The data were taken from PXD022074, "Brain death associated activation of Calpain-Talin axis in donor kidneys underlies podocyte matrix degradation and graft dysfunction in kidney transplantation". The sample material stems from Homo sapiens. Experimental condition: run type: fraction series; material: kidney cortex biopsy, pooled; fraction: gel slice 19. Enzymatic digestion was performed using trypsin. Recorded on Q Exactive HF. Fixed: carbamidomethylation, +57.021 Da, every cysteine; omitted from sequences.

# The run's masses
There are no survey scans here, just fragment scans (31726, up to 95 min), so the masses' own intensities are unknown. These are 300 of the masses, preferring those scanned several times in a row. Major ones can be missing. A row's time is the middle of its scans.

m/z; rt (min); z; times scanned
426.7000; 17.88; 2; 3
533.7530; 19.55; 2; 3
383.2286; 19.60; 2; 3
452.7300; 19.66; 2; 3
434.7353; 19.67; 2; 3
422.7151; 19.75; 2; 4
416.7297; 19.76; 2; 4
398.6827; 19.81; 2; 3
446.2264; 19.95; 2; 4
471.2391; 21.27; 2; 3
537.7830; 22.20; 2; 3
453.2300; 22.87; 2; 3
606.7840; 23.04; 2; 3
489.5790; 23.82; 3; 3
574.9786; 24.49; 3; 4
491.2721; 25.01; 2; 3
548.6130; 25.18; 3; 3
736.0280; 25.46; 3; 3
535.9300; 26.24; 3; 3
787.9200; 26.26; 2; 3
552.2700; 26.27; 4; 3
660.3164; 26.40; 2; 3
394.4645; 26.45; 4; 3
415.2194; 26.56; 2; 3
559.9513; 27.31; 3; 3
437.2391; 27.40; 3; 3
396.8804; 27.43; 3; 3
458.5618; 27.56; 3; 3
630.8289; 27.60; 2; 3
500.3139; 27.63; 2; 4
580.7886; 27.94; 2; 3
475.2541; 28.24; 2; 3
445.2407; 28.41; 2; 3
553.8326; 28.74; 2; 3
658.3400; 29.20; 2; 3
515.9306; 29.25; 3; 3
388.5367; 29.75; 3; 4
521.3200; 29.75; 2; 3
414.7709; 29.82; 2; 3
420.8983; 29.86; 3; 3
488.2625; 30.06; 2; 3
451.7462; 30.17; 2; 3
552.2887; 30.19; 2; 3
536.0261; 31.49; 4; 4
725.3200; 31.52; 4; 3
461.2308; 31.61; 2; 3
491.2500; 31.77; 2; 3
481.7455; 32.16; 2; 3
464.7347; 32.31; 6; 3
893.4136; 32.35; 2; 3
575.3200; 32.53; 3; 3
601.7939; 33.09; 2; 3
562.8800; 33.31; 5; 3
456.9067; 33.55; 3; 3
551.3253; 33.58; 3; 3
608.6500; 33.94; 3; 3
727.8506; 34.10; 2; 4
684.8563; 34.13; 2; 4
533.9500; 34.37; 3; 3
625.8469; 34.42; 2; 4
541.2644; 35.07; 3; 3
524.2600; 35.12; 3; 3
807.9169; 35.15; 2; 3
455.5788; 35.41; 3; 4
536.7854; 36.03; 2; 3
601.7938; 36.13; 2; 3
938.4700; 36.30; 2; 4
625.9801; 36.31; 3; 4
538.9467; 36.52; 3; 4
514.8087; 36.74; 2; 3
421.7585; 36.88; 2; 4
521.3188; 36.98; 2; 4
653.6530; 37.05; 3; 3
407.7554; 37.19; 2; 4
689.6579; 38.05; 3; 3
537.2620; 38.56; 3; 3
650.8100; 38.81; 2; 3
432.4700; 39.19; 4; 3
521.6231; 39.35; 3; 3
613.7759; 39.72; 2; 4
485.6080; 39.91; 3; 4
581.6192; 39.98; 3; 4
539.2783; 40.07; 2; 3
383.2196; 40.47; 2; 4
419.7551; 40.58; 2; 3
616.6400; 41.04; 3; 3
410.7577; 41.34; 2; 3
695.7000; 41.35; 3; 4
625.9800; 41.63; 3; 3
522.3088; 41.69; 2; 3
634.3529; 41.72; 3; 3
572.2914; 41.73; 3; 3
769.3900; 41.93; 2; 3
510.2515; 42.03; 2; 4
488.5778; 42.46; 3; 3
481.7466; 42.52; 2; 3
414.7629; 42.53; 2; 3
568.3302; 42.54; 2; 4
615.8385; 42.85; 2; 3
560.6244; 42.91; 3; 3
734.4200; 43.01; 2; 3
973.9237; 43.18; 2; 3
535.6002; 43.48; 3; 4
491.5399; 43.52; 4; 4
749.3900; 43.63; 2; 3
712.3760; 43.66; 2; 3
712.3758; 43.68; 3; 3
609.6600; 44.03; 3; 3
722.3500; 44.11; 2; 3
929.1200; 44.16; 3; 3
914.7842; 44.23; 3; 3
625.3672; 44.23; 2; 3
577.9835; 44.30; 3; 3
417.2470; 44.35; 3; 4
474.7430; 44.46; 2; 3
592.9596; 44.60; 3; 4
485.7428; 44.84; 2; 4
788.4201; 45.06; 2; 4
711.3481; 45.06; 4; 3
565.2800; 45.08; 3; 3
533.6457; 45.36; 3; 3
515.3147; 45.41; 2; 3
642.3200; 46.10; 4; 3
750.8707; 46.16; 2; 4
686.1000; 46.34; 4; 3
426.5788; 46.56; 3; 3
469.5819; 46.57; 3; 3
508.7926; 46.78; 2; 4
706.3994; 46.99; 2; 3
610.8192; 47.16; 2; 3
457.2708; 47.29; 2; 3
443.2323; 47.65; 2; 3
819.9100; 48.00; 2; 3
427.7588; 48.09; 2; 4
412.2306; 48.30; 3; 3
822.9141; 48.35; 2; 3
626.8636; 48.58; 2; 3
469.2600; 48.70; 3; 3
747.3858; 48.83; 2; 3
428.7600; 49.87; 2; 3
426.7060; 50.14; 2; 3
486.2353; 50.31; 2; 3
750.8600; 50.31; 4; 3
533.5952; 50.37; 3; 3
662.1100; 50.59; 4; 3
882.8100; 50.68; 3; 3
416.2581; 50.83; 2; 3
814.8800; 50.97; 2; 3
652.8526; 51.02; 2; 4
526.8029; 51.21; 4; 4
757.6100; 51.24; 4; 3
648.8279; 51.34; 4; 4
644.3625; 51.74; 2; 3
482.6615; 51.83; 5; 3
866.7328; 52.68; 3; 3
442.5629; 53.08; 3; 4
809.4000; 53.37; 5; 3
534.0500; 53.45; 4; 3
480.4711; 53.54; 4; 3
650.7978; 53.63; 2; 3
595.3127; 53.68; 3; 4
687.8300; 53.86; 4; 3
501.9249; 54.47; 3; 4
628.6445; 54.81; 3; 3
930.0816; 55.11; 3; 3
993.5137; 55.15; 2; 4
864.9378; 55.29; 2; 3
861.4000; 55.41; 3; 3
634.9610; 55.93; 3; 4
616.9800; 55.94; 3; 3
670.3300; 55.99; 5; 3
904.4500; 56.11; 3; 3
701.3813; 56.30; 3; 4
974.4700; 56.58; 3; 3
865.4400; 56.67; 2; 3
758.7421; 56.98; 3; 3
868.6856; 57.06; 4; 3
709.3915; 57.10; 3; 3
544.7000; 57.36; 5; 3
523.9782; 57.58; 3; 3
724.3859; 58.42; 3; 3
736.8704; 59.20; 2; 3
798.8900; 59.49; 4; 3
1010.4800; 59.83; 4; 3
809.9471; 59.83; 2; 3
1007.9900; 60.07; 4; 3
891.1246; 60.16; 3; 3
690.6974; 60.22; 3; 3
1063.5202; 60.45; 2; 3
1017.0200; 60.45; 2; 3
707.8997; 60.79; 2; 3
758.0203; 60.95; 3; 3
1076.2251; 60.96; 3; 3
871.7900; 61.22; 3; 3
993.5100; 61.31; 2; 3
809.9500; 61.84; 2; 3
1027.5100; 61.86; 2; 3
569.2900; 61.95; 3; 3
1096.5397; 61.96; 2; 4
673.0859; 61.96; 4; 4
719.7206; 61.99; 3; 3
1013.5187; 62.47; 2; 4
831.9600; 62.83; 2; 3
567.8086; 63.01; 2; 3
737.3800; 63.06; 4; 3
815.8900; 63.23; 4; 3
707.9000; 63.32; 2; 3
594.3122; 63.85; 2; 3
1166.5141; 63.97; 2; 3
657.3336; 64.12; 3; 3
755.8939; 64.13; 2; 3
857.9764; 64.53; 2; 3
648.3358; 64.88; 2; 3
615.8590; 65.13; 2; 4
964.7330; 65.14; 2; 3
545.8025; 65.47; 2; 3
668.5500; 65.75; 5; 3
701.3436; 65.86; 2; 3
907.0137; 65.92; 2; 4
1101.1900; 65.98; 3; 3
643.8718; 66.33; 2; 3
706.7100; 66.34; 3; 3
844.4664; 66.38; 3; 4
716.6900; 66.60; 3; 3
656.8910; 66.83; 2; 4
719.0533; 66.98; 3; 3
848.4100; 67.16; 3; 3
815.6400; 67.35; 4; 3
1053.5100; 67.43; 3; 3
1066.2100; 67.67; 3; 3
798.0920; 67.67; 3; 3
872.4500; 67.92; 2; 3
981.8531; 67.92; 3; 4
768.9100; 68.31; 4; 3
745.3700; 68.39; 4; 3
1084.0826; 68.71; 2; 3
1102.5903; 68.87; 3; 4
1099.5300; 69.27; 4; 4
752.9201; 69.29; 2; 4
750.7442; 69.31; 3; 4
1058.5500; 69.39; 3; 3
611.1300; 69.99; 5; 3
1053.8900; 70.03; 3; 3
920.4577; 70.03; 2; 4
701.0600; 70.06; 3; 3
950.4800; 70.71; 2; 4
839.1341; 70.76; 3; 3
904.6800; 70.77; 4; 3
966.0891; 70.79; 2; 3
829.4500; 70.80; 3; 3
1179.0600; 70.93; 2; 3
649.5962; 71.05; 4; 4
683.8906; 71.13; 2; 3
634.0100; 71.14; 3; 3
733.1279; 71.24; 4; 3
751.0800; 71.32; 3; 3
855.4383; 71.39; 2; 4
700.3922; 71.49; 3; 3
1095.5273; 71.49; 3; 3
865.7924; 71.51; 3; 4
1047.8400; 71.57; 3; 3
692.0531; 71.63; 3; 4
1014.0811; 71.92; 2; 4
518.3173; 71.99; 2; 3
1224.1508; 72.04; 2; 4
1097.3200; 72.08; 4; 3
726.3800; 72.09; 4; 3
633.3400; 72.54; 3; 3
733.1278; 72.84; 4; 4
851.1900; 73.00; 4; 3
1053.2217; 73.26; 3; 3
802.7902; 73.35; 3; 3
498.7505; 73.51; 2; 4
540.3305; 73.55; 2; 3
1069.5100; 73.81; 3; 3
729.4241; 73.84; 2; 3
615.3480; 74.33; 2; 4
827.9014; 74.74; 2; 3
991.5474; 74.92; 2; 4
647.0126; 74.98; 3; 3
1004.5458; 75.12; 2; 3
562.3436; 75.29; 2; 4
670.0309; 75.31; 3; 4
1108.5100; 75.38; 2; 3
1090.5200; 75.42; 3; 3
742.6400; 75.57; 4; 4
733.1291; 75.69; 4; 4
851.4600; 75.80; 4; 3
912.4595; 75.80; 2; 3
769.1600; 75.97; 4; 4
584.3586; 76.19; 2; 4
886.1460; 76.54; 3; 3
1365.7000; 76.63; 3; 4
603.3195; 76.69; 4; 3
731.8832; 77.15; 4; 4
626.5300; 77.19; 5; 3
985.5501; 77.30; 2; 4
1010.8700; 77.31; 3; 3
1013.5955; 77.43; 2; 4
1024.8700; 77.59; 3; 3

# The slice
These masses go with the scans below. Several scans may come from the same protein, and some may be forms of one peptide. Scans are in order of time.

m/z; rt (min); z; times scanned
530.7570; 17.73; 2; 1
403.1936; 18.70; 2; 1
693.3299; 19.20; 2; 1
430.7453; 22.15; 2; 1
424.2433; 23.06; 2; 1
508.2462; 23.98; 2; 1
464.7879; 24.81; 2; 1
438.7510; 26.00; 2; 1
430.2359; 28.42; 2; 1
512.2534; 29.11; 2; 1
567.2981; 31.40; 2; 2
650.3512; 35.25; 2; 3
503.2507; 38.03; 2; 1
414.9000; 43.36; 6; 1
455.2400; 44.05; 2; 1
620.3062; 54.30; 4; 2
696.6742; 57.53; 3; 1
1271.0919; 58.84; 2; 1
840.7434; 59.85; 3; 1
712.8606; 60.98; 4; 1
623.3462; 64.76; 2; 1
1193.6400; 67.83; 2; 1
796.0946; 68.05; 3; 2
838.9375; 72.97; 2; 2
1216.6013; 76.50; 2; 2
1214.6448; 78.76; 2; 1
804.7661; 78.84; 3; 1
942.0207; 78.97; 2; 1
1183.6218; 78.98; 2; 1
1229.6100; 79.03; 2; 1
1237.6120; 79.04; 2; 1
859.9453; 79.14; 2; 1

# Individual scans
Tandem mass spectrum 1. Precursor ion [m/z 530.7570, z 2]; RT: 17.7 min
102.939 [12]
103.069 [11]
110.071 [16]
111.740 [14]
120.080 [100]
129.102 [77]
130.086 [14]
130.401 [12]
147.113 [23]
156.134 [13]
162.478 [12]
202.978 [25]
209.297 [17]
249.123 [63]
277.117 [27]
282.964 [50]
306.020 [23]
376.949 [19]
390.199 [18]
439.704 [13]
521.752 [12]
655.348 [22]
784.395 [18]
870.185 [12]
Suggested sequence: FEEHKNEK [99%]
Protein: NADH dehydrogenase [ubiquinone] 1 beta subcomplex subunit 9 (NDUFB9, Q9Y6M9)
Assignments: immonium H = 110.071, immonium F = 120.080, y_1-18 = 129.102, y_1-17 = 130.086, y_1 = 147.113, a_2 = 249.123, b_2 = 277.117, y_3 = 390.199, precursor-18^2+ = 521.752, y_5 = 655.348, y_6 = 784.395

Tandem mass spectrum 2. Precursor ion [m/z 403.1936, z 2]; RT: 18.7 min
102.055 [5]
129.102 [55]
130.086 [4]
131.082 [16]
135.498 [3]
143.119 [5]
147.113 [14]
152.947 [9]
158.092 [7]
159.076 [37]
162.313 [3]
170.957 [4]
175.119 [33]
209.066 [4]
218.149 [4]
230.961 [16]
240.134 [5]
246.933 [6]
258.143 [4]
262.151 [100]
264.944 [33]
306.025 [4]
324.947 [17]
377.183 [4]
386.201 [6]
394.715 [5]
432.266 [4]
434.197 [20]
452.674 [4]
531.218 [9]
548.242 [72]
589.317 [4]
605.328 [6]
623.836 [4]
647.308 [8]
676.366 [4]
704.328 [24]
Suggested sequence: TGVNGDSR [99%]
Protein: Ribosyldihydronicotinamide dehydrogenase [quinone] (NQO2, P16083)
Assignments: a_2 = 131.082, y_1-17 = 158.092, b_2 = 159.076, y_1 = 175.119, b_3-18 = 240.134, b_3 = 258.143, y_2 = 262.151, y_3 = 377.183, y_4 = 434.197, y_5-17 = 531.218, y_5 = 548.242, y_6 = 647.308, y_7 = 704.328

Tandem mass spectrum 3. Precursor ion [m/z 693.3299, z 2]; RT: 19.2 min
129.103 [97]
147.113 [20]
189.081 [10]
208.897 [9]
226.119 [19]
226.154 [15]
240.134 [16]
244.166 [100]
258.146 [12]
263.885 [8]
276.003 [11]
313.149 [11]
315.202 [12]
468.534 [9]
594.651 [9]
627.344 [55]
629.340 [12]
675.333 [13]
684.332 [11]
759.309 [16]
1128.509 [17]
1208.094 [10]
Suggested sequence: KENEEEPQSAPK [90%]
Protein: Transcription elongation factor A protein-like 1 (TCEAL1, Q15170)
Assignments: y_1-18 = 129.103, y_1 = 147.113, int PQ = 226.119, y_2-18 = 226.154, b_2-18 = 240.134, y_2 = 244.166, b_2 = 258.146, int PQS = 313.149, y_3 = 315.202, y_6 = 627.344, precursor-18^2+ = 684.332, b_6 = 759.309, y_10 = 1128.509

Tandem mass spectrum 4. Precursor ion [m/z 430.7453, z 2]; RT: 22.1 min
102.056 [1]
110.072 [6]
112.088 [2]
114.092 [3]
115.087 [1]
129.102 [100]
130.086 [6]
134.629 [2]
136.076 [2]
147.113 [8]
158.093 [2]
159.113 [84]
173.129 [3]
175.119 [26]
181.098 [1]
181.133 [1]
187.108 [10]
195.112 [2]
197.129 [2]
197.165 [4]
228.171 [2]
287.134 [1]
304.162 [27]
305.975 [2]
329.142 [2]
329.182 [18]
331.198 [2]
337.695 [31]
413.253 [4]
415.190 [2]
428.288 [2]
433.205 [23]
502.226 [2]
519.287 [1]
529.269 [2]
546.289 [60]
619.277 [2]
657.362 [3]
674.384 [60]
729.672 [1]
Suggested sequence: SVKIEER [98%]
Protein: Heme-binding protein 1 (HEBP1, Q9NRV9)
Assignments: immonium E = 102.056, immonium R-17 = 112.088, y_1-17 = 158.093, a_2 = 159.113, y_1 = 175.119, b_2 = 187.108, int VK = 228.171, y_2-17 = 287.134, y_2 = 304.162, y_5-17^2+ = 329.182, y_5^2+ = 337.695, y_3-18 = 415.190, b_4 = 428.288, y_3 = 433.205, y_4 = 546.289, y_5-17 = 657.362, y_5 = 674.384

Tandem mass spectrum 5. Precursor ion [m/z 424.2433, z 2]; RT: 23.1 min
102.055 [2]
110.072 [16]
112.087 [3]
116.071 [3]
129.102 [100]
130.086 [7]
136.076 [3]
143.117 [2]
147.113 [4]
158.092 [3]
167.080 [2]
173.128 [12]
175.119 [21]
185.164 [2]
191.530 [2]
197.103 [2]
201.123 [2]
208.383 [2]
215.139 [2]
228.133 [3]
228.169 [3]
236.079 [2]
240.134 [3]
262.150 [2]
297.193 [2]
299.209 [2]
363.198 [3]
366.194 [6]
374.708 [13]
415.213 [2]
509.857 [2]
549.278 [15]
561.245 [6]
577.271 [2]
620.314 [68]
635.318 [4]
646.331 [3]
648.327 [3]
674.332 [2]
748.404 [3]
Suggested sequence: VKAWTSR [99%]
Protein: Nurim (NRM, Q8IXM6)
Assignments: immonium R-17 = 112.087, y_1-17 = 158.092, y_1 = 175.119, b_2 = 228.169, y_2 = 262.150, b_3 = 299.209, y_3 = 363.198, y_6-17^2+ = 366.194, y_6^2+ = 374.708, y_4 = 549.278, y_5 = 620.314, y_6 = 748.404

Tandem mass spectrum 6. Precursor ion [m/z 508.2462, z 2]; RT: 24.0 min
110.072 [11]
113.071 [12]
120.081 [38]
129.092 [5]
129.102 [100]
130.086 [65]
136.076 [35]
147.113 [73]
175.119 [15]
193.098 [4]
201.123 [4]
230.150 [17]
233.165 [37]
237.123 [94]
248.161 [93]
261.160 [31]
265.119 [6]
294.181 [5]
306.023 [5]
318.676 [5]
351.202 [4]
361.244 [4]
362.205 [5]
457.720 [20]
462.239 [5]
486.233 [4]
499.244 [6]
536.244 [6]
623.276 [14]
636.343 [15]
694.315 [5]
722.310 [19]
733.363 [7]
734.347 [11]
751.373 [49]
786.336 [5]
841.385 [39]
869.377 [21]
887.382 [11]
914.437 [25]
Suggested sequence: TYDREGFK [99%]
Protein: Diphosphoinositol polyphosphate phosphohydrolase 2 (NUDT4, Q9NZJ9) (or a close relative)
Assignments: immonium F = 120.081, y_1-18 = 129.102, y_1-17 = 130.086, immonium Y = 136.076, y_1 = 147.113, a_2 = 237.123, b_2 = 265.119, y_2 = 294.181, y_5^2+ = 318.676, y_3 = 351.202, y_7^2+ = 457.720, precursor-18^2+ = 499.244, b_4 = 536.244, y_5 = 636.343, a_6 = 694.315, b_6 = 722.310, y_6-18 = 733.363, y_6-17 = 734.347, y_6 = 751.373, a_7 = 841.385, b_7 = 869.377, y_7 = 914.437

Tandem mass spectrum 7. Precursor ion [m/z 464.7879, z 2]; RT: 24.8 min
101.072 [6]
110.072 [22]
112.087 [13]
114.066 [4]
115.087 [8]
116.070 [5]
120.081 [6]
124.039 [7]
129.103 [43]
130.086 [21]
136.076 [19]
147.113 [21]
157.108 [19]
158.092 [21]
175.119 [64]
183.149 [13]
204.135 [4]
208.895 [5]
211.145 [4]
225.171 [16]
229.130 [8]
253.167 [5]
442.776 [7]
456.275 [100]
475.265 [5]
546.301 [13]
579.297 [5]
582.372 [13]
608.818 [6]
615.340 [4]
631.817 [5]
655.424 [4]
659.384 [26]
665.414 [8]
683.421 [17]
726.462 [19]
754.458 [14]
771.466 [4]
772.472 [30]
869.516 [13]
Suggested sequence: RLLAGATAR [99%]
Protein: Mitochondrial coenzyme A diphosphatase NUDT8 (NUDT8, Q8WV74)
Assignments: immonium R-17 = 112.087, y_1-18 = 157.108, y_1-17 = 158.092, y_1 = 175.119, y_2-17 = 229.130, b_2-17 = 253.167, precursor-17^2+ = 456.275, y_5 = 475.265, y_6 = 546.301, b_6 = 582.372, a_7 = 655.424, y_7 = 659.384, b_7-18 = 665.414, b_7 = 683.421, a_8 = 726.462, b_8 = 754.458, y_8 = 772.472

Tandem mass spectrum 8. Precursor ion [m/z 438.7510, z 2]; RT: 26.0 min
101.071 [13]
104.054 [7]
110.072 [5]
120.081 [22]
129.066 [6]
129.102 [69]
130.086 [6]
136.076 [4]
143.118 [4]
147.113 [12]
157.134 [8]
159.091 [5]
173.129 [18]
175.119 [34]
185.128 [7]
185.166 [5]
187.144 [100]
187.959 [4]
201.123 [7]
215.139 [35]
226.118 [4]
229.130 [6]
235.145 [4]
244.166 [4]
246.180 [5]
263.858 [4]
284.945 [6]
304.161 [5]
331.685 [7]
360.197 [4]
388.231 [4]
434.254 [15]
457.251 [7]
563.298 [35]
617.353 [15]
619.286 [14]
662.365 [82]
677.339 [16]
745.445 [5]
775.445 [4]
Suggested sequence: TLVEMKR [98%]
Protein: KxDL motif-containing protein 1 (KXD1, Q9BQD3)
Assignments: immonium M = 104.054, y_1 = 175.119, a_2 = 187.144, b_2 = 215.139, y_5^2+ = 331.685, y_6^2+ = 388.231, y_3 = 434.254, y_4 = 563.298, y_5 = 662.365, y_6 = 775.445

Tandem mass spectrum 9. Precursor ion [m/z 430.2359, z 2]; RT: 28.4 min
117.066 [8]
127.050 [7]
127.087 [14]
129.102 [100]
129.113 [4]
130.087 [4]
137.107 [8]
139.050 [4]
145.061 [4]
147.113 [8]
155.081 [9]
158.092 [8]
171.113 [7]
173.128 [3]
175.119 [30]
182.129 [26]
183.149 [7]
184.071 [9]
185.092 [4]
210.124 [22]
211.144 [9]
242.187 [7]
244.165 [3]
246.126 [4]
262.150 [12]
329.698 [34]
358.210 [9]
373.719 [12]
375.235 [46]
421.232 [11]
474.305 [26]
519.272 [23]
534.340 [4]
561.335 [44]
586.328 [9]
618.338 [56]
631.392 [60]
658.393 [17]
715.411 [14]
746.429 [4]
Suggested sequence: GSGPSVLSR [99%]
Protein: Alpha-ketoglutarate-dependent dioxygenase alkB homolog 7, mitochondrial (ALKBH7, Q9BT30)
Assignments: a_2 = 117.066, b_2-18 = 127.050, int GP-28 = 127.087, immonium R = 129.113, b_2 = 145.061, int GP = 155.081, y_1-17 = 158.092, y_1 = 175.119, b_3-18 = 184.071, int PS = 185.092, y_2 = 262.150, y_6^2+ = 329.698, y_7^2+ = 358.210, y_3 = 375.235, precursor-18^2+ = 421.232, y_4 = 474.305, y_5 = 561.335, y_6 = 658.393, y_7 = 715.411

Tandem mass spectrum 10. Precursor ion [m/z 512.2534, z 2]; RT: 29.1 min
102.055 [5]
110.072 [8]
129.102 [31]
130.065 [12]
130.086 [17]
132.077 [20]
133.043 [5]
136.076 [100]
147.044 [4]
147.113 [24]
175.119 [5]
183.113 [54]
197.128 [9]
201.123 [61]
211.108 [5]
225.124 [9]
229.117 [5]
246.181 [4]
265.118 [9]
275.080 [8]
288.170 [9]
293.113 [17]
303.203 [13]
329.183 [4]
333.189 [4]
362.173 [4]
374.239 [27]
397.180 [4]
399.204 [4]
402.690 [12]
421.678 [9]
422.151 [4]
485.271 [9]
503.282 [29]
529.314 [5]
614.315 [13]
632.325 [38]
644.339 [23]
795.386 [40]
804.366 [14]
Suggested sequence: EVYEEAGVK [99%]
Protein: Diphosphoinositol polyphosphate phosphohydrolase 2 (NUDT4, Q9NZJ9) (or a close relative)
Assignments: a_1 = 102.055, y_1-18 = 129.102, y_1-17 = 130.086, immonium Y = 136.076, y_1 = 147.113, a_2 = 201.123, b_2-18 = 211.108, b_2 = 229.117, y_2 = 246.181, int YE-28 = 265.118, int YE = 293.113, y_3 = 303.203, y_4 = 374.239, y_5-18 = 485.271, y_5 = 503.282, y_6-18 = 614.315, y_6 = 632.325, y_7 = 795.386

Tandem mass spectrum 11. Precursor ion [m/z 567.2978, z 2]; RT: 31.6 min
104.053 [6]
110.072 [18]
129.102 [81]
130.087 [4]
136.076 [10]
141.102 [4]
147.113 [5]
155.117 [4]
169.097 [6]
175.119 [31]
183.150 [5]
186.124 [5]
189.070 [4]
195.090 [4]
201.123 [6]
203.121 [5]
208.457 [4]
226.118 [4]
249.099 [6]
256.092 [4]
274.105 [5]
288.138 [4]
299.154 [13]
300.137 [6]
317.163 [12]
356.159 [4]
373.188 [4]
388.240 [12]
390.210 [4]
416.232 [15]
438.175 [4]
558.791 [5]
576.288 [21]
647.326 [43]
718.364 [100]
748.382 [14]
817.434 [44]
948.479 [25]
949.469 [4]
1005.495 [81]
Suggested sequence: KGMVAAWSQR [99%]
Protein: Ribosyldihydronicotinamide dehydrogenase [quinone] (NQO2, P16083)
Assignments: immonium M = 104.053, b_2-17 = 169.097, y_1 = 175.119, b_2 = 186.124, int GM = 189.070, int GMV = 288.138, b_3-18 = 299.154, b_3-17 = 300.137, b_3 = 317.163, int MVAA = 373.188, a_4 = 388.240, y_3 = 390.210, b_4 = 416.232, precursor-17^2+ = 558.791, y_4 = 576.288, y_5 = 647.326, y_6 = 718.364, y_7 = 817.434, y_8 = 948.479, y_9 = 1005.495

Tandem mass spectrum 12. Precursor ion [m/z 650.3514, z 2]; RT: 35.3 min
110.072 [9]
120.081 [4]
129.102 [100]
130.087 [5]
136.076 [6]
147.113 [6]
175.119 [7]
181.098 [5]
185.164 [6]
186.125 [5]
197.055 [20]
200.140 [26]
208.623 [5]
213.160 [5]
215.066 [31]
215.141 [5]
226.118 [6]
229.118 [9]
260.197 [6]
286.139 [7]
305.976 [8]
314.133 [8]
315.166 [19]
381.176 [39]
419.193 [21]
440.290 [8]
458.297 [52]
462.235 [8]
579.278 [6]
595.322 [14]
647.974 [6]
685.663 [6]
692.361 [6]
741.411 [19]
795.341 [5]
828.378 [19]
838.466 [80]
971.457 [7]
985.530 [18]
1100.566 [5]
Suggested sequence: AKDFPPADPTIK [99%]
Protein: Glutathione S-transferase theta-1 (GSTT1, P30711)
Assignments: immonium F = 120.081, y_1-18 = 129.102, y_1-17 = 130.087, y_1 = 147.113, b_2 = 200.140, int TI = 215.141, y_2 = 260.197, int DPT = 314.133, b_3 = 315.166, int PPAD = 381.176, y_4-18 = 440.290, y_4 = 458.297, b_4 = 462.235, int PPADPT = 579.278, y_7 = 741.411, y_8 = 838.466, y_9 = 985.530, y_10 = 1100.566

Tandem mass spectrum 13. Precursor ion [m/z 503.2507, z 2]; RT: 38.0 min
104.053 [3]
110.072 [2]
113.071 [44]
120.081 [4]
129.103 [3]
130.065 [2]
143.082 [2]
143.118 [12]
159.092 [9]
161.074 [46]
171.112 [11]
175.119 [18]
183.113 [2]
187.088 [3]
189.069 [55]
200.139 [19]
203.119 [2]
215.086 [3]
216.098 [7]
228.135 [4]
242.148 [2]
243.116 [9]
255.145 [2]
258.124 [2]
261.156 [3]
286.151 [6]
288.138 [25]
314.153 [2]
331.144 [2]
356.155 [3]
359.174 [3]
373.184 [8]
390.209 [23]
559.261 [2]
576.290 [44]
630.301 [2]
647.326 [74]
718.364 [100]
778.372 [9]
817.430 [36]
Compared with scan 11, the neutral mass is about 128.09 Da lighter. Shared peaks include that scan's y_1, y_3, y_4, y_5, y_6 and y_7. Moved by the same mass: that scan's b_3 to 189.069 (b_2 here), b_4 to 288.138 (b_3 here).
Suggested sequence: GMVAAWSQR [99%]
Protein: Ribosyldihydronicotinamide dehydrogenase [quinone] (NQO2, P16083)
Assignments: immonium M = 104.053, int AA = 143.082, int VA-28 = 143.118, immonium W = 159.092, a_2 = 161.074, int VA = 171.112, y_1 = 175.119, b_2 = 189.069, int SQ = 216.098, int VAA = 242.148, int AW = 258.124, y_2-17 = 286.151, b_3 = 288.138, b_4 = 359.174, y_3-17 = 373.184, y_3 = 390.209, y_4-17 = 559.261, y_4 = 576.290, y_5-17 = 630.301, y_5 = 647.326, y_6 = 718.364, y_7 = 817.430

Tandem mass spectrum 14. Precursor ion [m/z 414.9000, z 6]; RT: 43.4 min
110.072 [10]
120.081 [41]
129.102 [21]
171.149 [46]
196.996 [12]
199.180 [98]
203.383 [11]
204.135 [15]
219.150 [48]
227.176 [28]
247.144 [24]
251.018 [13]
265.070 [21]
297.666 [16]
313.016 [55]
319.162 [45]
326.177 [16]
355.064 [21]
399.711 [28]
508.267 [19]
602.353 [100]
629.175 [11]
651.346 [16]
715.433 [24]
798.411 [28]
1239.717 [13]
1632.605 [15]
Suggested sequence: unknown

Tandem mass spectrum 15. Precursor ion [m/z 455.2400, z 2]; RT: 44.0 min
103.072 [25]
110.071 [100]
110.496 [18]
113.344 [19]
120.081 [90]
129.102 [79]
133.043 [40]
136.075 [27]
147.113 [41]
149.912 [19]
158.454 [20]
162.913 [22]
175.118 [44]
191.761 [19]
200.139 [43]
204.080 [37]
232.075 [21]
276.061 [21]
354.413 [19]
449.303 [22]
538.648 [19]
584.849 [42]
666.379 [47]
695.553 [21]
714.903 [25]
Suggested sequence: unidentified

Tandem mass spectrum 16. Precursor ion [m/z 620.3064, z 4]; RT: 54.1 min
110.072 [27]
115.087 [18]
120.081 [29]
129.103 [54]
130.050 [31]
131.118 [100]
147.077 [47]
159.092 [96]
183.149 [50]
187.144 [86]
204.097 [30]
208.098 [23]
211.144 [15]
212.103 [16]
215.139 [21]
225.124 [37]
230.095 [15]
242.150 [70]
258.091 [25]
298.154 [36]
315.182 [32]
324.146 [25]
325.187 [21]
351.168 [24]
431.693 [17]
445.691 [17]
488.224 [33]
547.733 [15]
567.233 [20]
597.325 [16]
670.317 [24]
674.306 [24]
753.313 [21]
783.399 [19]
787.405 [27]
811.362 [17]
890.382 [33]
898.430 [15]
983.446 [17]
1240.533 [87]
Suggested sequence: LQTIWKEEPIPCTAHWHFGQ [90%]
Protein: Ribosyldihydronicotinamide dehydrogenase [quinone] (NQO2, P16083)
Assignments: immonium H = 110.072, immonium F = 120.081, y_1-17 = 130.050, y_1 = 147.077, immonium W = 159.092, int PI-28 = 183.149, int TI-28 = 187.144, y_2 = 204.097, int PI = 211.144, int TI = 215.139, b_2-17 = 225.124, int PC-28 = 230.095, b_2 = 242.150, int PC = 258.091, int WK = 315.182, int HW = 324.146, b_3-18 = 325.187, y_3 = 351.168, y_4 = 488.224, int PCTAH = 567.233, y_5 = 674.306, int PCTAHW = 753.313, y_6 = 811.362, y_8 = 983.446, y_10 = 1240.533

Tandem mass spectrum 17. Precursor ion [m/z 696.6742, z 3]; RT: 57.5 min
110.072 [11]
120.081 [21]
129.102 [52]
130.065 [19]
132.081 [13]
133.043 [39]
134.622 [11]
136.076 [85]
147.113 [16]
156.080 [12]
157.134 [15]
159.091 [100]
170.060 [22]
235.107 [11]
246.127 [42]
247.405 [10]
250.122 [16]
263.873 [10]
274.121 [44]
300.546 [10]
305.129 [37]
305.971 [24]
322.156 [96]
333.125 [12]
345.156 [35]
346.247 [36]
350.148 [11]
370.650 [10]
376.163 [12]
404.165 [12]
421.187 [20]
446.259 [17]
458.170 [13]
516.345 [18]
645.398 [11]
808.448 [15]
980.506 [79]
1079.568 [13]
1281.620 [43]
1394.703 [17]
Suggested sequence: WYAICLSDVGDYEGIKAK [99%]
Protein: Regulator of microtubule dynamics protein 1 (RMDN1, Q96DB5)
Assignments: y_1-18 = 129.102, immonium C(cam) = 133.043, immonium Y = 136.076, y_1 = 147.113, immonium W = 159.091, int YA = 235.107, int IC-28 = 246.127, int IC = 274.121, a_2 = 322.156, int AIC = 345.156, y_3 = 346.247, b_2 = 350.148, b_3 = 421.187, y_5 = 516.345, y_6 = 645.398, y_7 = 808.448, y_9 = 980.506, y_10 = 1079.568, y_12 = 1281.620, y_13 = 1394.703

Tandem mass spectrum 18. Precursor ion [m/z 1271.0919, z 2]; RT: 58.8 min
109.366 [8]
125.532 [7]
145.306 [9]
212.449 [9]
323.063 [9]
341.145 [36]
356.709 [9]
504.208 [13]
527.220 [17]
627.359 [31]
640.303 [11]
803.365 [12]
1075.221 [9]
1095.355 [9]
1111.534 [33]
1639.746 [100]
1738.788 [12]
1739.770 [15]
Suggested sequence: YPDQWIVPGGGMEPEEEPGGAAVR [60%]
Protein: Diphosphoinositol polyphosphate phosphohydrolase 2 (NUDT4, Q9NZJ9) (or a close relative), if the peptide is right
Assignments: int PDQ = 341.145, b_4 = 504.208, int PDQW = 527.220, y_7 = 627.359, int PDQWI = 640.303, b_6 = 803.365, y_11 = 1111.534, y_17 = 1639.746, y_18 = 1738.788

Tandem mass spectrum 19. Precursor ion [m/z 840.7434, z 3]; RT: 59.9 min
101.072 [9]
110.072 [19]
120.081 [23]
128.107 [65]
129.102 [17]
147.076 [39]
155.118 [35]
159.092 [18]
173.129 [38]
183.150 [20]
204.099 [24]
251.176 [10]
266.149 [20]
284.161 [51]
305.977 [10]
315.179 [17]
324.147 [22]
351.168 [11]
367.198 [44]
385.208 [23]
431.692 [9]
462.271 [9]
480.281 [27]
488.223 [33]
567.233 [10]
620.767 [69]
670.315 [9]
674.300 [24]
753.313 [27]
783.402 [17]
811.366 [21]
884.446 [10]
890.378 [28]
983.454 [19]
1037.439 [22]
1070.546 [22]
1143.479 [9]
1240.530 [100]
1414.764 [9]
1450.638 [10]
Against scan 16, this peptide measures about 42.01 Da heavier. Shared peaks include that scan's y_1, y_2, y_3, y_4, y_5, y_6, y_8 and y_10. Moved by the same mass: scan 16's b_2 to 284.161.
Suggested sequence: [Acetyl]-LQTIWKEEPIPCTAHWHFGQ [90%]
Protein: Ribosyldihydronicotinamide dehydrogenase [quinone] (NQO2, P16083)
Assignments: immonium Q = 101.072, immonium H = 110.072, immonium F = 120.081, a_1 = 128.107, y_1 = 147.076, immonium W = 159.092, y_2 = 204.099, b_2-18 = 266.149, b_2 = 284.161, int HW = 324.147, y_3 = 351.168, b_3-18 = 367.198, b_3 = 385.208, b_4-18 = 480.281, y_4 = 488.223, int PCTAH = 567.233, y_10^2+ = 620.767, y_5 = 674.300, int PCTAHW = 753.313, y_6 = 811.366, y_8 = 983.454, b_8 = 1070.546, y_9 = 1143.479, y_10 = 1240.530

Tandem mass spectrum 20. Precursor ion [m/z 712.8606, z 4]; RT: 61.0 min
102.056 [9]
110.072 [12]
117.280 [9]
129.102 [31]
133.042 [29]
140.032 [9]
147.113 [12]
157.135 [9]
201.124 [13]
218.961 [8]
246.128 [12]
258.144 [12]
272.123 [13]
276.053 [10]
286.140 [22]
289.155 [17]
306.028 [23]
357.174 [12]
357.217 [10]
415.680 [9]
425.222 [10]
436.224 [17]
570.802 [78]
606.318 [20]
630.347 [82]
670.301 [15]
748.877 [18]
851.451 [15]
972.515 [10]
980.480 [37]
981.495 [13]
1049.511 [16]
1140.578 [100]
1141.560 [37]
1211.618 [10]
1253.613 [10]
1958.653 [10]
Suggested sequence: LALVHDMAECIVGDIAPADNIPKEEK [90%]
Protein: 5'-deoxynucleotidase HDDC2 (HDDC2, Q7Z4H3)
Assignments: immonium E = 102.056, immonium H = 110.072, y_1-18 = 129.102, immonium C(cam) = 133.042, y_1 = 147.113, a_2 = 157.135, y_2-18 = 258.144, int VGD = 272.123, int GDI = 286.140, y_10^2+ = 570.802, y_11^2+ = 606.318, y_5 = 630.347, y_14^2+ = 748.877, b_8 = 851.451, y_8 = 972.515, b_9 = 980.480, y_10 = 1140.578, y_11 = 1211.618, b_11 = 1253.613

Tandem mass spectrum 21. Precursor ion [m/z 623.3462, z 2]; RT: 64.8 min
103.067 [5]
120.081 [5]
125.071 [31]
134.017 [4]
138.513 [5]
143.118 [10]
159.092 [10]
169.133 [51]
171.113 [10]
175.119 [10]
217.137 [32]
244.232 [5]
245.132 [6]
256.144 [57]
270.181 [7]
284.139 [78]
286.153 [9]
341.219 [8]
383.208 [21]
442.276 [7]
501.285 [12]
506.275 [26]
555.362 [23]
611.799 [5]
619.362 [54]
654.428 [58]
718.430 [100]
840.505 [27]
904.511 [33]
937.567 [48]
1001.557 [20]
Suggested sequence: LMPWVLAM[Oxidation]IR [99%]
Protein: Glutathione S-transferase theta-1 (GSTT1, P30711)
Assignments: immonium W = 159.092, y_1 = 175.119, a_2 = 217.137, b_2 = 245.132, int PWV = 383.208, y_4-64 = 442.276, y_8^2+ = 501.285, y_4 = 506.275, y_5-64 = 555.362, y_5 = 619.362, y_6-64 = 654.428, y_6 = 718.430, y_7-64 = 840.505, y_7 = 904.511, y_8-64 = 937.567, y_8 = 1001.557

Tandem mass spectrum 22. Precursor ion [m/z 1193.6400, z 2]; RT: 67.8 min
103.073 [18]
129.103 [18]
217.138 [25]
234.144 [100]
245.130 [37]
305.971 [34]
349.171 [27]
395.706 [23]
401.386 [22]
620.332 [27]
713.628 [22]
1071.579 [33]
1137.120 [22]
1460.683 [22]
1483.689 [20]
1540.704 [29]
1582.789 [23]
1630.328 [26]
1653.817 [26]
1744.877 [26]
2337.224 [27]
Suggested sequence: IMVANIEEVLQRGEALSALDSK [60%]
Protein: Vesicle-trafficking protein SEC22b (SEC22B, O75396), if the peptide is right
Assignments: y_1-18 = 129.103, a_2 = 217.138, y_2 = 234.144, b_2 = 245.130, y_3 = 349.171, y_6 = 620.332, y_20^2+ = 1071.579, y_16 = 1744.877

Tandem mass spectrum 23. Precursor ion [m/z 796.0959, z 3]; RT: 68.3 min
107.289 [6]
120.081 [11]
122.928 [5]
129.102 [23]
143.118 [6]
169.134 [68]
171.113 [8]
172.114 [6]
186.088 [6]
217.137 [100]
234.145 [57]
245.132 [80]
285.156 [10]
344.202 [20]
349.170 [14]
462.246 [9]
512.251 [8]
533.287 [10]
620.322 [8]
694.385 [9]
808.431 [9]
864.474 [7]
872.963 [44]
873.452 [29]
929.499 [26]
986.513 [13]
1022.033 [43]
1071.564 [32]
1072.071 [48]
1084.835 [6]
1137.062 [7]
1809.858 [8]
Suggested sequence: IMVANIEEVLQRGEALSALDSK [99%]
Protein: Vesicle-trafficking protein SEC22b (SEC22B, O75396)
Assignments: y_1-18 = 129.102, int VA-28 = 143.118, int VA = 171.113, int AN = 186.088, a_2 = 217.137, y_2 = 234.145, b_2 = 245.132, int VAN = 285.156, b_3 = 344.202, y_3 = 349.170, y_4 = 462.246, b_5-17 = 512.251, y_5 = 533.287, y_6 = 620.322, y_13^2+ = 694.385, y_15^2+ = 808.431, y_16^2+ = 872.963, y_17^2+ = 929.499, y_18^2+ = 986.513, y_19^2+ = 1022.033, y_20^2+ = 1071.564, y_20^2+ isotope = 1072.071

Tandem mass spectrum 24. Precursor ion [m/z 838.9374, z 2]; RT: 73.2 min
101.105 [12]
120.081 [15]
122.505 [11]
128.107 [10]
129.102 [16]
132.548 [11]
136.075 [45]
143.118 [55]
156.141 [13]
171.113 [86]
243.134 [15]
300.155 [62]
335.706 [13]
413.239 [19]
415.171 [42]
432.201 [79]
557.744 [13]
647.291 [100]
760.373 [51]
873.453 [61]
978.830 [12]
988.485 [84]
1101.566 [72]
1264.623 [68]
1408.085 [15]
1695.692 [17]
Suggested sequence: GLELYLDLLSQPCR [99%]
Protein: Glutathione S-transferase theta-1 (GSTT1, P30711)
Assignments: immonium Y = 136.075, a_2 = 143.118, b_2 = 171.113, int LE = 243.134, b_3 = 300.155, b_4 = 413.239, y_3-17 = 415.171, y_3 = 432.201, y_5 = 647.291, y_6 = 760.373, y_7 = 873.453, y_8 = 988.485, y_9 = 1101.566, y_10 = 1264.623

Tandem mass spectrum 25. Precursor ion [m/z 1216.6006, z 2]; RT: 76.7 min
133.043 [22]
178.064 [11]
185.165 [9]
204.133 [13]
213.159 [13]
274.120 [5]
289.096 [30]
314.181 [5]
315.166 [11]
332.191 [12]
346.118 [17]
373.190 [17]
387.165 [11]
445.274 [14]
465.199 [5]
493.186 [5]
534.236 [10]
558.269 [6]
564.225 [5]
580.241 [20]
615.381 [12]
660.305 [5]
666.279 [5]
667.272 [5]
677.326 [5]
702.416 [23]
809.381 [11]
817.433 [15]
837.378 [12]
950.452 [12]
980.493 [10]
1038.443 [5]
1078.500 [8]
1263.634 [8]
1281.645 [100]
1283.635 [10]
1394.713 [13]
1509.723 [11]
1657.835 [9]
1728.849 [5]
Suggested sequence: VLCQGFAFDIPGFYDSGLLQGK [99%]
Protein: Ribosyldihydronicotinamide dehydrogenase [quinone] (NQO2, P16083)
Assignments: immonium C(cam) = 133.043, a_2 = 185.165, y_2 = 204.133, b_2 = 213.159, int LC = 274.120, int CQ = 289.096, y_3-18 = 314.181, y_3-17 = 315.166, y_3 = 332.191, int CQG = 346.118, b_3 = 373.190, y_4 = 445.274, int CQGF = 493.186, b_5 = 558.269, int PGFYD = 580.241, y_6 = 615.381, int PGFYDS = 667.272, y_7 = 702.416, y_8 = 817.433, y_9 = 980.493, y_12-18 = 1263.634, y_12 = 1281.645, y_13 = 1394.713

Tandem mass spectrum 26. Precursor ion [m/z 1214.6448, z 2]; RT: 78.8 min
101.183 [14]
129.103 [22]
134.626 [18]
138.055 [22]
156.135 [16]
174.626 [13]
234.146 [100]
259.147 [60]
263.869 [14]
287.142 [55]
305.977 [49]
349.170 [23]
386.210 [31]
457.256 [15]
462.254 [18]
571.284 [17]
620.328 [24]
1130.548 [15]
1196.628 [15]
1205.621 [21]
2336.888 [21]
Suggested sequence: [Delta:H(2)C(2)]-IM[Oxidation]VANIEEVLQRGEALSALDSK [40%]
Protein: Vesicle-trafficking protein SEC22b (SEC22B, O75396), if the peptide is right
Assignments: y_1-18 = 129.103, y_2 = 234.146, a_2 = 259.147, b_2 = 287.142, y_3 = 349.170, b_3 = 386.210, b_4 = 457.256, y_4 = 462.254, b_5 = 571.284, y_6 = 620.328, precursor-18^2+ = 1205.621

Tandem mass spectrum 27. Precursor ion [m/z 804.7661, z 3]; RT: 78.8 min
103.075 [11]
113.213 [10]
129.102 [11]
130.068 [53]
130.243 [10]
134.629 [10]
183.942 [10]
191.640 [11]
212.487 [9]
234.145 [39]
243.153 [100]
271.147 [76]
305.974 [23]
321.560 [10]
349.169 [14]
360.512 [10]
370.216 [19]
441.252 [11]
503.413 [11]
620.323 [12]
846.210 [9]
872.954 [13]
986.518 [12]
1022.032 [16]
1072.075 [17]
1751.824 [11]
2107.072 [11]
Suggested sequence: [Delta:H(2)C(2)]-IMVANIEEVLQRGEALSALDSK [40%]
Protein: Vesicle-trafficking protein SEC22b (SEC22B, O75396), if the peptide is right
Assignments: y_1-18 = 129.102, y_2 = 234.145, a_2 = 243.153, b_2 = 271.147, y_3 = 349.169, b_3 = 370.216, b_4 = 441.252, y_6 = 620.323, y_16^2+ = 872.954, y_18^2+ = 986.518, y_19^2+ = 1022.032

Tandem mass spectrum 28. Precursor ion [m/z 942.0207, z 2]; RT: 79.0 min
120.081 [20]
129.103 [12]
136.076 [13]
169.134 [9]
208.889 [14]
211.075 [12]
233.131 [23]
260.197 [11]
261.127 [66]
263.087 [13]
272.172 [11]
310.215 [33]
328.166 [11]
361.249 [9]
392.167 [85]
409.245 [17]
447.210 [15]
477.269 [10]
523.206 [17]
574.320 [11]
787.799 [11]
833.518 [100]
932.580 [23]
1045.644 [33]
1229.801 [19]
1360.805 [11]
Suggested sequence: M[Oxidation]LMMMALLVPLVYTIK [98%]
Protein: Cytochrome c1, heme protein, mitochondrial (CYC1, P08574)
Assignments: y_1-18 = 129.103, immonium Y = 136.076, a_2 = 233.131, y_2 = 260.197, b_2 = 261.127, int MM = 263.087, int LVP = 310.215, b_3-64 = 328.166, y_3 = 361.249, b_3 = 392.167, int MMAL = 447.210, int LVYT = 477.269, b_4 = 523.206, int PLVYT = 574.320, y_7 = 833.518, y_8 = 932.580, y_11 = 1229.801, y_12 = 1360.805

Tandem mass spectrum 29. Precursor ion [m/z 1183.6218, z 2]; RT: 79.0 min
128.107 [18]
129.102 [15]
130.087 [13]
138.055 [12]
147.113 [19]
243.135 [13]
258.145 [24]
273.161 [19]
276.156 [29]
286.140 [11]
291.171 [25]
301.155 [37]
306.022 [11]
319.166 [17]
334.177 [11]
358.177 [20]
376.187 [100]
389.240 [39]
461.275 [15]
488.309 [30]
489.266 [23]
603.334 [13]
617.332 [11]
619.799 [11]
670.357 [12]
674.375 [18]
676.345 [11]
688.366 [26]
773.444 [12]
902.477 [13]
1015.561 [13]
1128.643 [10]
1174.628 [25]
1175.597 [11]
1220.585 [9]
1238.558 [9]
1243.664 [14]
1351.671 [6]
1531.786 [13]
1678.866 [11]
Suggested sequence: [Acetyl]-LYGIQAFCKDLLEVADVLEK [85%]
Protein: GrpE protein homolog 1, mitochondrial (GRPEL1, Q9HAV7)
Assignments: a_1 = 128.107, y_1-18 = 129.102, y_1-17 = 130.087, y_1 = 147.113, int LE = 243.135, y_2-18 = 258.145, y_2 = 276.156, int VAD = 286.140, a_2 = 291.171, b_2-18 = 301.155, b_2 = 319.166, int YGI = 334.177, b_3-18 = 358.177, b_3 = 376.187, y_3 = 389.240, a_4 = 461.275, y_4 = 488.309, b_4 = 489.266, y_5 = 603.334, b_5 = 617.332, b_10^2+ = 619.799, b_6-18 = 670.357, y_6 = 674.375, b_11^2+ = 676.345, b_6 = 688.366, y_7 = 773.444, y_8 = 902.477, y_9 = 1015.561, y_10 = 1128.643, precursor-18^2+ = 1174.628, b_10-18 = 1220.585, y_11 = 1243.664, b_11 = 1351.671, y_13 = 1531.786, y_14 = 1678.866

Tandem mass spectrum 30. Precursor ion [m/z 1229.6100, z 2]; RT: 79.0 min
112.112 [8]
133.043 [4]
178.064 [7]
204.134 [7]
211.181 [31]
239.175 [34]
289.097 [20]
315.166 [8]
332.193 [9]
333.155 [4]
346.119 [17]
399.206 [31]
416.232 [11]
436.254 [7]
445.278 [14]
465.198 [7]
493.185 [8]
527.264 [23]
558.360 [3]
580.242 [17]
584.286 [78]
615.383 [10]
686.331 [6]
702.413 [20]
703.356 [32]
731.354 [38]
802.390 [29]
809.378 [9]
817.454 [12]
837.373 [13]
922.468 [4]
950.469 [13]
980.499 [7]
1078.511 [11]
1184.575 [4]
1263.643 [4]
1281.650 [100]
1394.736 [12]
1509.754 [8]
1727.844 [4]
Compared with scan 25, this peptide measures about 26.02 Da heavier. Shared peaks include that scan's y_2, y_3, y_4, y_6, y_7, y_9, y_12 and y_13. Shifted by that mass: that scan's b_2 to 239.175, b_3 to 399.206, b_5 to 584.286.
Suggested sequence: [Delta:H(2)C(2)]-VLCQGFAFDIPGFYDSGLLQGK [90%]
Protein: Ribosyldihydronicotinamide dehydrogenase [quinone] (NQO2, P16083)
Assignments: immonium C(cam) = 133.043, y_2 = 204.134, a_2 = 211.181, b_2 = 239.175, int CQ = 289.097, y_3-17 = 315.166, y_3 = 332.193, int QGF = 333.155, int CQG = 346.119, b_3 = 399.206, y_4 = 445.278, int CQGF = 493.185, b_4 = 527.264, y_5 = 558.360, int PGFYD = 580.242, b_5 = 584.286, y_6 = 615.383, y_7 = 702.413, a_6 = 703.356, b_6 = 731.354, b_7 = 802.390, y_9 = 980.499, y_12-18 = 1263.643, y_12 = 1281.650, y_13 = 1394.736, y_14 = 1509.754, y_16 = 1727.844

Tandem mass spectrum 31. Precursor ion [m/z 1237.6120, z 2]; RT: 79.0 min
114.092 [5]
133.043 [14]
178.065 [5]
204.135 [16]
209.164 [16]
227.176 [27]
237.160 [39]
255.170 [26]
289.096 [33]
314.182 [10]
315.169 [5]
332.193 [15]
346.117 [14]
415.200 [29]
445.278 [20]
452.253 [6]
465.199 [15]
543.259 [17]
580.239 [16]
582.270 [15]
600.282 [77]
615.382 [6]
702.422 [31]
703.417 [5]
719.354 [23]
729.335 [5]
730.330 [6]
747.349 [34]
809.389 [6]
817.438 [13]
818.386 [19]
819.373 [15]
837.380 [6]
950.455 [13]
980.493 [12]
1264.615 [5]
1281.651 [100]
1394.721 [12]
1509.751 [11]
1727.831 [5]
Compared with scan 25, the neutral mass is about 42.02 Da heavier. Recurring here: that scan's y_3, y_4, y_6, y_7, y_8, y_9, y_12 and y_13. Moved by the same mass: scan 25's b_5 to 600.282.
Suggested sequence: [Acetyl]-VLCQGFAFDIPGFYDSGLLQGK [90%]
Protein: Ribosyldihydronicotinamide dehydrogenase [quinone] (NQO2, P16083)
Assignments: a_1 = 114.092, immonium C(cam) = 133.043, y_2 = 204.135, a_2 = 227.176, b_2-18 = 237.160, b_2 = 255.170, int CQ = 289.096, y_3-18 = 314.182, y_3-17 = 315.169, y_3 = 332.193, int CQG = 346.117, b_3 = 415.200, y_4 = 445.278, b_4 = 543.259, int PGFYD = 580.239, b_5-18 = 582.270, b_5 = 600.282, y_6 = 615.382, y_7 = 702.422, a_6 = 719.354, b_6-18 = 729.335, b_6-17 = 730.330, b_6 = 747.349, y_8 = 817.438, b_7 = 818.386, y_9 = 980.493, y_12-17 = 1264.615, y_12 = 1281.651, y_13 = 1394.721, y_14 = 1509.751

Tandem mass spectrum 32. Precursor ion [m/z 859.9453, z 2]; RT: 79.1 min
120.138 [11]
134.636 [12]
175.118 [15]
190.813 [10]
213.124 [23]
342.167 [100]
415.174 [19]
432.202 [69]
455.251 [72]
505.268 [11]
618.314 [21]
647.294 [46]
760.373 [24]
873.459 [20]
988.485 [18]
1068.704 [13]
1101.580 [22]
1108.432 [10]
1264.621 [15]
Compared with scan 24, this peptide measures about 42.02 Da heavier. Shared peaks include scan 24's y_3, y_5, y_6, y_7, y_8, y_9 and y_10. Moved by the same mass: that scan's b_2 to 213.124, b_3 to 342.167, b_4 to 455.251.
Suggested sequence: [Acetyl]-GLELYLDLLSQPCR [99%]
Protein: Glutathione S-transferase theta-1 (GSTT1, P30711)
Assignments: y_1 = 175.118, b_2 = 213.124, b_3 = 342.167, y_3-17 = 415.174, y_3 = 432.202, b_4 = 455.251, int LYLD = 505.268, b_5 = 618.314, y_5 = 647.294, y_6 = 760.373, y_7 = 873.459, y_8 = 988.485, y_9 = 1101.580, y_10 = 1264.621

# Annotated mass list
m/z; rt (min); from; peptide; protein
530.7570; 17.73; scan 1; FEEHKNEK; NDUFB9
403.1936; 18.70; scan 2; TGVNGDSR; NQO2
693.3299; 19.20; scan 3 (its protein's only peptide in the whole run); KENEEEPQSAPK; TCEAL1 (rests on one peptide)
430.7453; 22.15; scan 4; SVKIEER; HEBP1
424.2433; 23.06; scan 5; VKAWTSR; NRM
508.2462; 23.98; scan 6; TYDREGFK; NUDT4 (or a close relative)
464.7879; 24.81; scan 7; RLLAGATAR; NUDT8
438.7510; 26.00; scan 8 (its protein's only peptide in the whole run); TLVEMKR; KXD1 (rests on one peptide)
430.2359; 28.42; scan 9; GSGPSVLSR; ALKBH7
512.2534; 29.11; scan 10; EVYEEAGVK; NUDT4 (or a close relative)
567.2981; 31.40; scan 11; KGMVAAWSQR; NQO2
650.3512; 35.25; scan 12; AKDFPPADPTIK; GSTT1
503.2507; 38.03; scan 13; GMVAAWSQR; NQO2
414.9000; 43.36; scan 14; unlabelled; -
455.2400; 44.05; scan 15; unlabelled; -
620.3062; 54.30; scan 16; LQTIWKEEPIPCTAHWHFGQ; NQO2
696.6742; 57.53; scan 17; WYAICLSDVGDYEGIKAK; RMDN1
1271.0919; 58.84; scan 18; YPDQWIVPGGGMEPEEEPGGAAVR (uncertain); NUDT4 (or a close relative), if the peptide is right
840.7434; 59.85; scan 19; [Acetyl]-LQTIWKEEPIPCTAHWHFGQ; NQO2
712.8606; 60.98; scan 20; LALVHDMAECIVGDIAPADNIPKEEK; HDDC2
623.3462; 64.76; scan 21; LMPWVLAM[Oxidation]IR; GSTT1
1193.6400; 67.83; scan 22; IMVANIEEVLQRGEALSALDSK (uncertain); SEC22B, if the peptide is right
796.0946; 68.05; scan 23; IMVANIEEVLQRGEALSALDSK; SEC22B
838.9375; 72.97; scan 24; GLELYLDLLSQPCR; GSTT1
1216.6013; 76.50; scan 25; VLCQGFAFDIPGFYDSGLLQGK; NQO2
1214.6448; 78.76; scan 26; [Delta:H(2)C(2)]-IM[Oxidation]VANIEEVLQRGEALSALDSK (only a guess); SEC22B, if the peptide is right
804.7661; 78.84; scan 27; [Delta:H(2)C(2)]-IMVANIEEVLQRGEALSALDSK (only a guess); SEC22B, if the peptide is right
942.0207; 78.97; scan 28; M[Oxidation]LMMMALLVPLVYTIK; CYC1
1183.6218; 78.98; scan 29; [Acetyl]-LYGIQAFCKDLLEVADVLEK; GRPEL1
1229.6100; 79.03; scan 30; [Delta:H(2)C(2)]-VLCQGFAFDIPGFYDSGLLQGK; NQO2
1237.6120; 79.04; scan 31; [Acetyl]-VLCQGFAFDIPGFYDSGLLQGK; NQO2
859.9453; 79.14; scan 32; [Acetyl]-GLELYLDLLSQPCR; GSTT1

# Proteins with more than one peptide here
- Scans 2, 11, 13, 16, 19, 25, 30 and 31: 5 peptides of Ribosyldihydronicotinamide dehydrogenase [quinone] (NQO2, P16083). These scans cover residues 120-141, 159-166 and 202-231 of its 231 residues.
- Scans 6 and 10: 2 peptides of Diphosphoinositol polyphosphate phosphohydrolase 2 (NUDT4, Q9NZJ9). These scans cover residues 11-18 and 66-74 of its 180 residues. Each could also come from a close relative. Scan 18 may belong here too.
- Scans 12, 21, 24 and 32: 3 peptides of Glutathione S-transferase theta-1 (GSTT1, P30711). These scans cover residues 2-15, 217-228 and 231-240 of its 240 residues.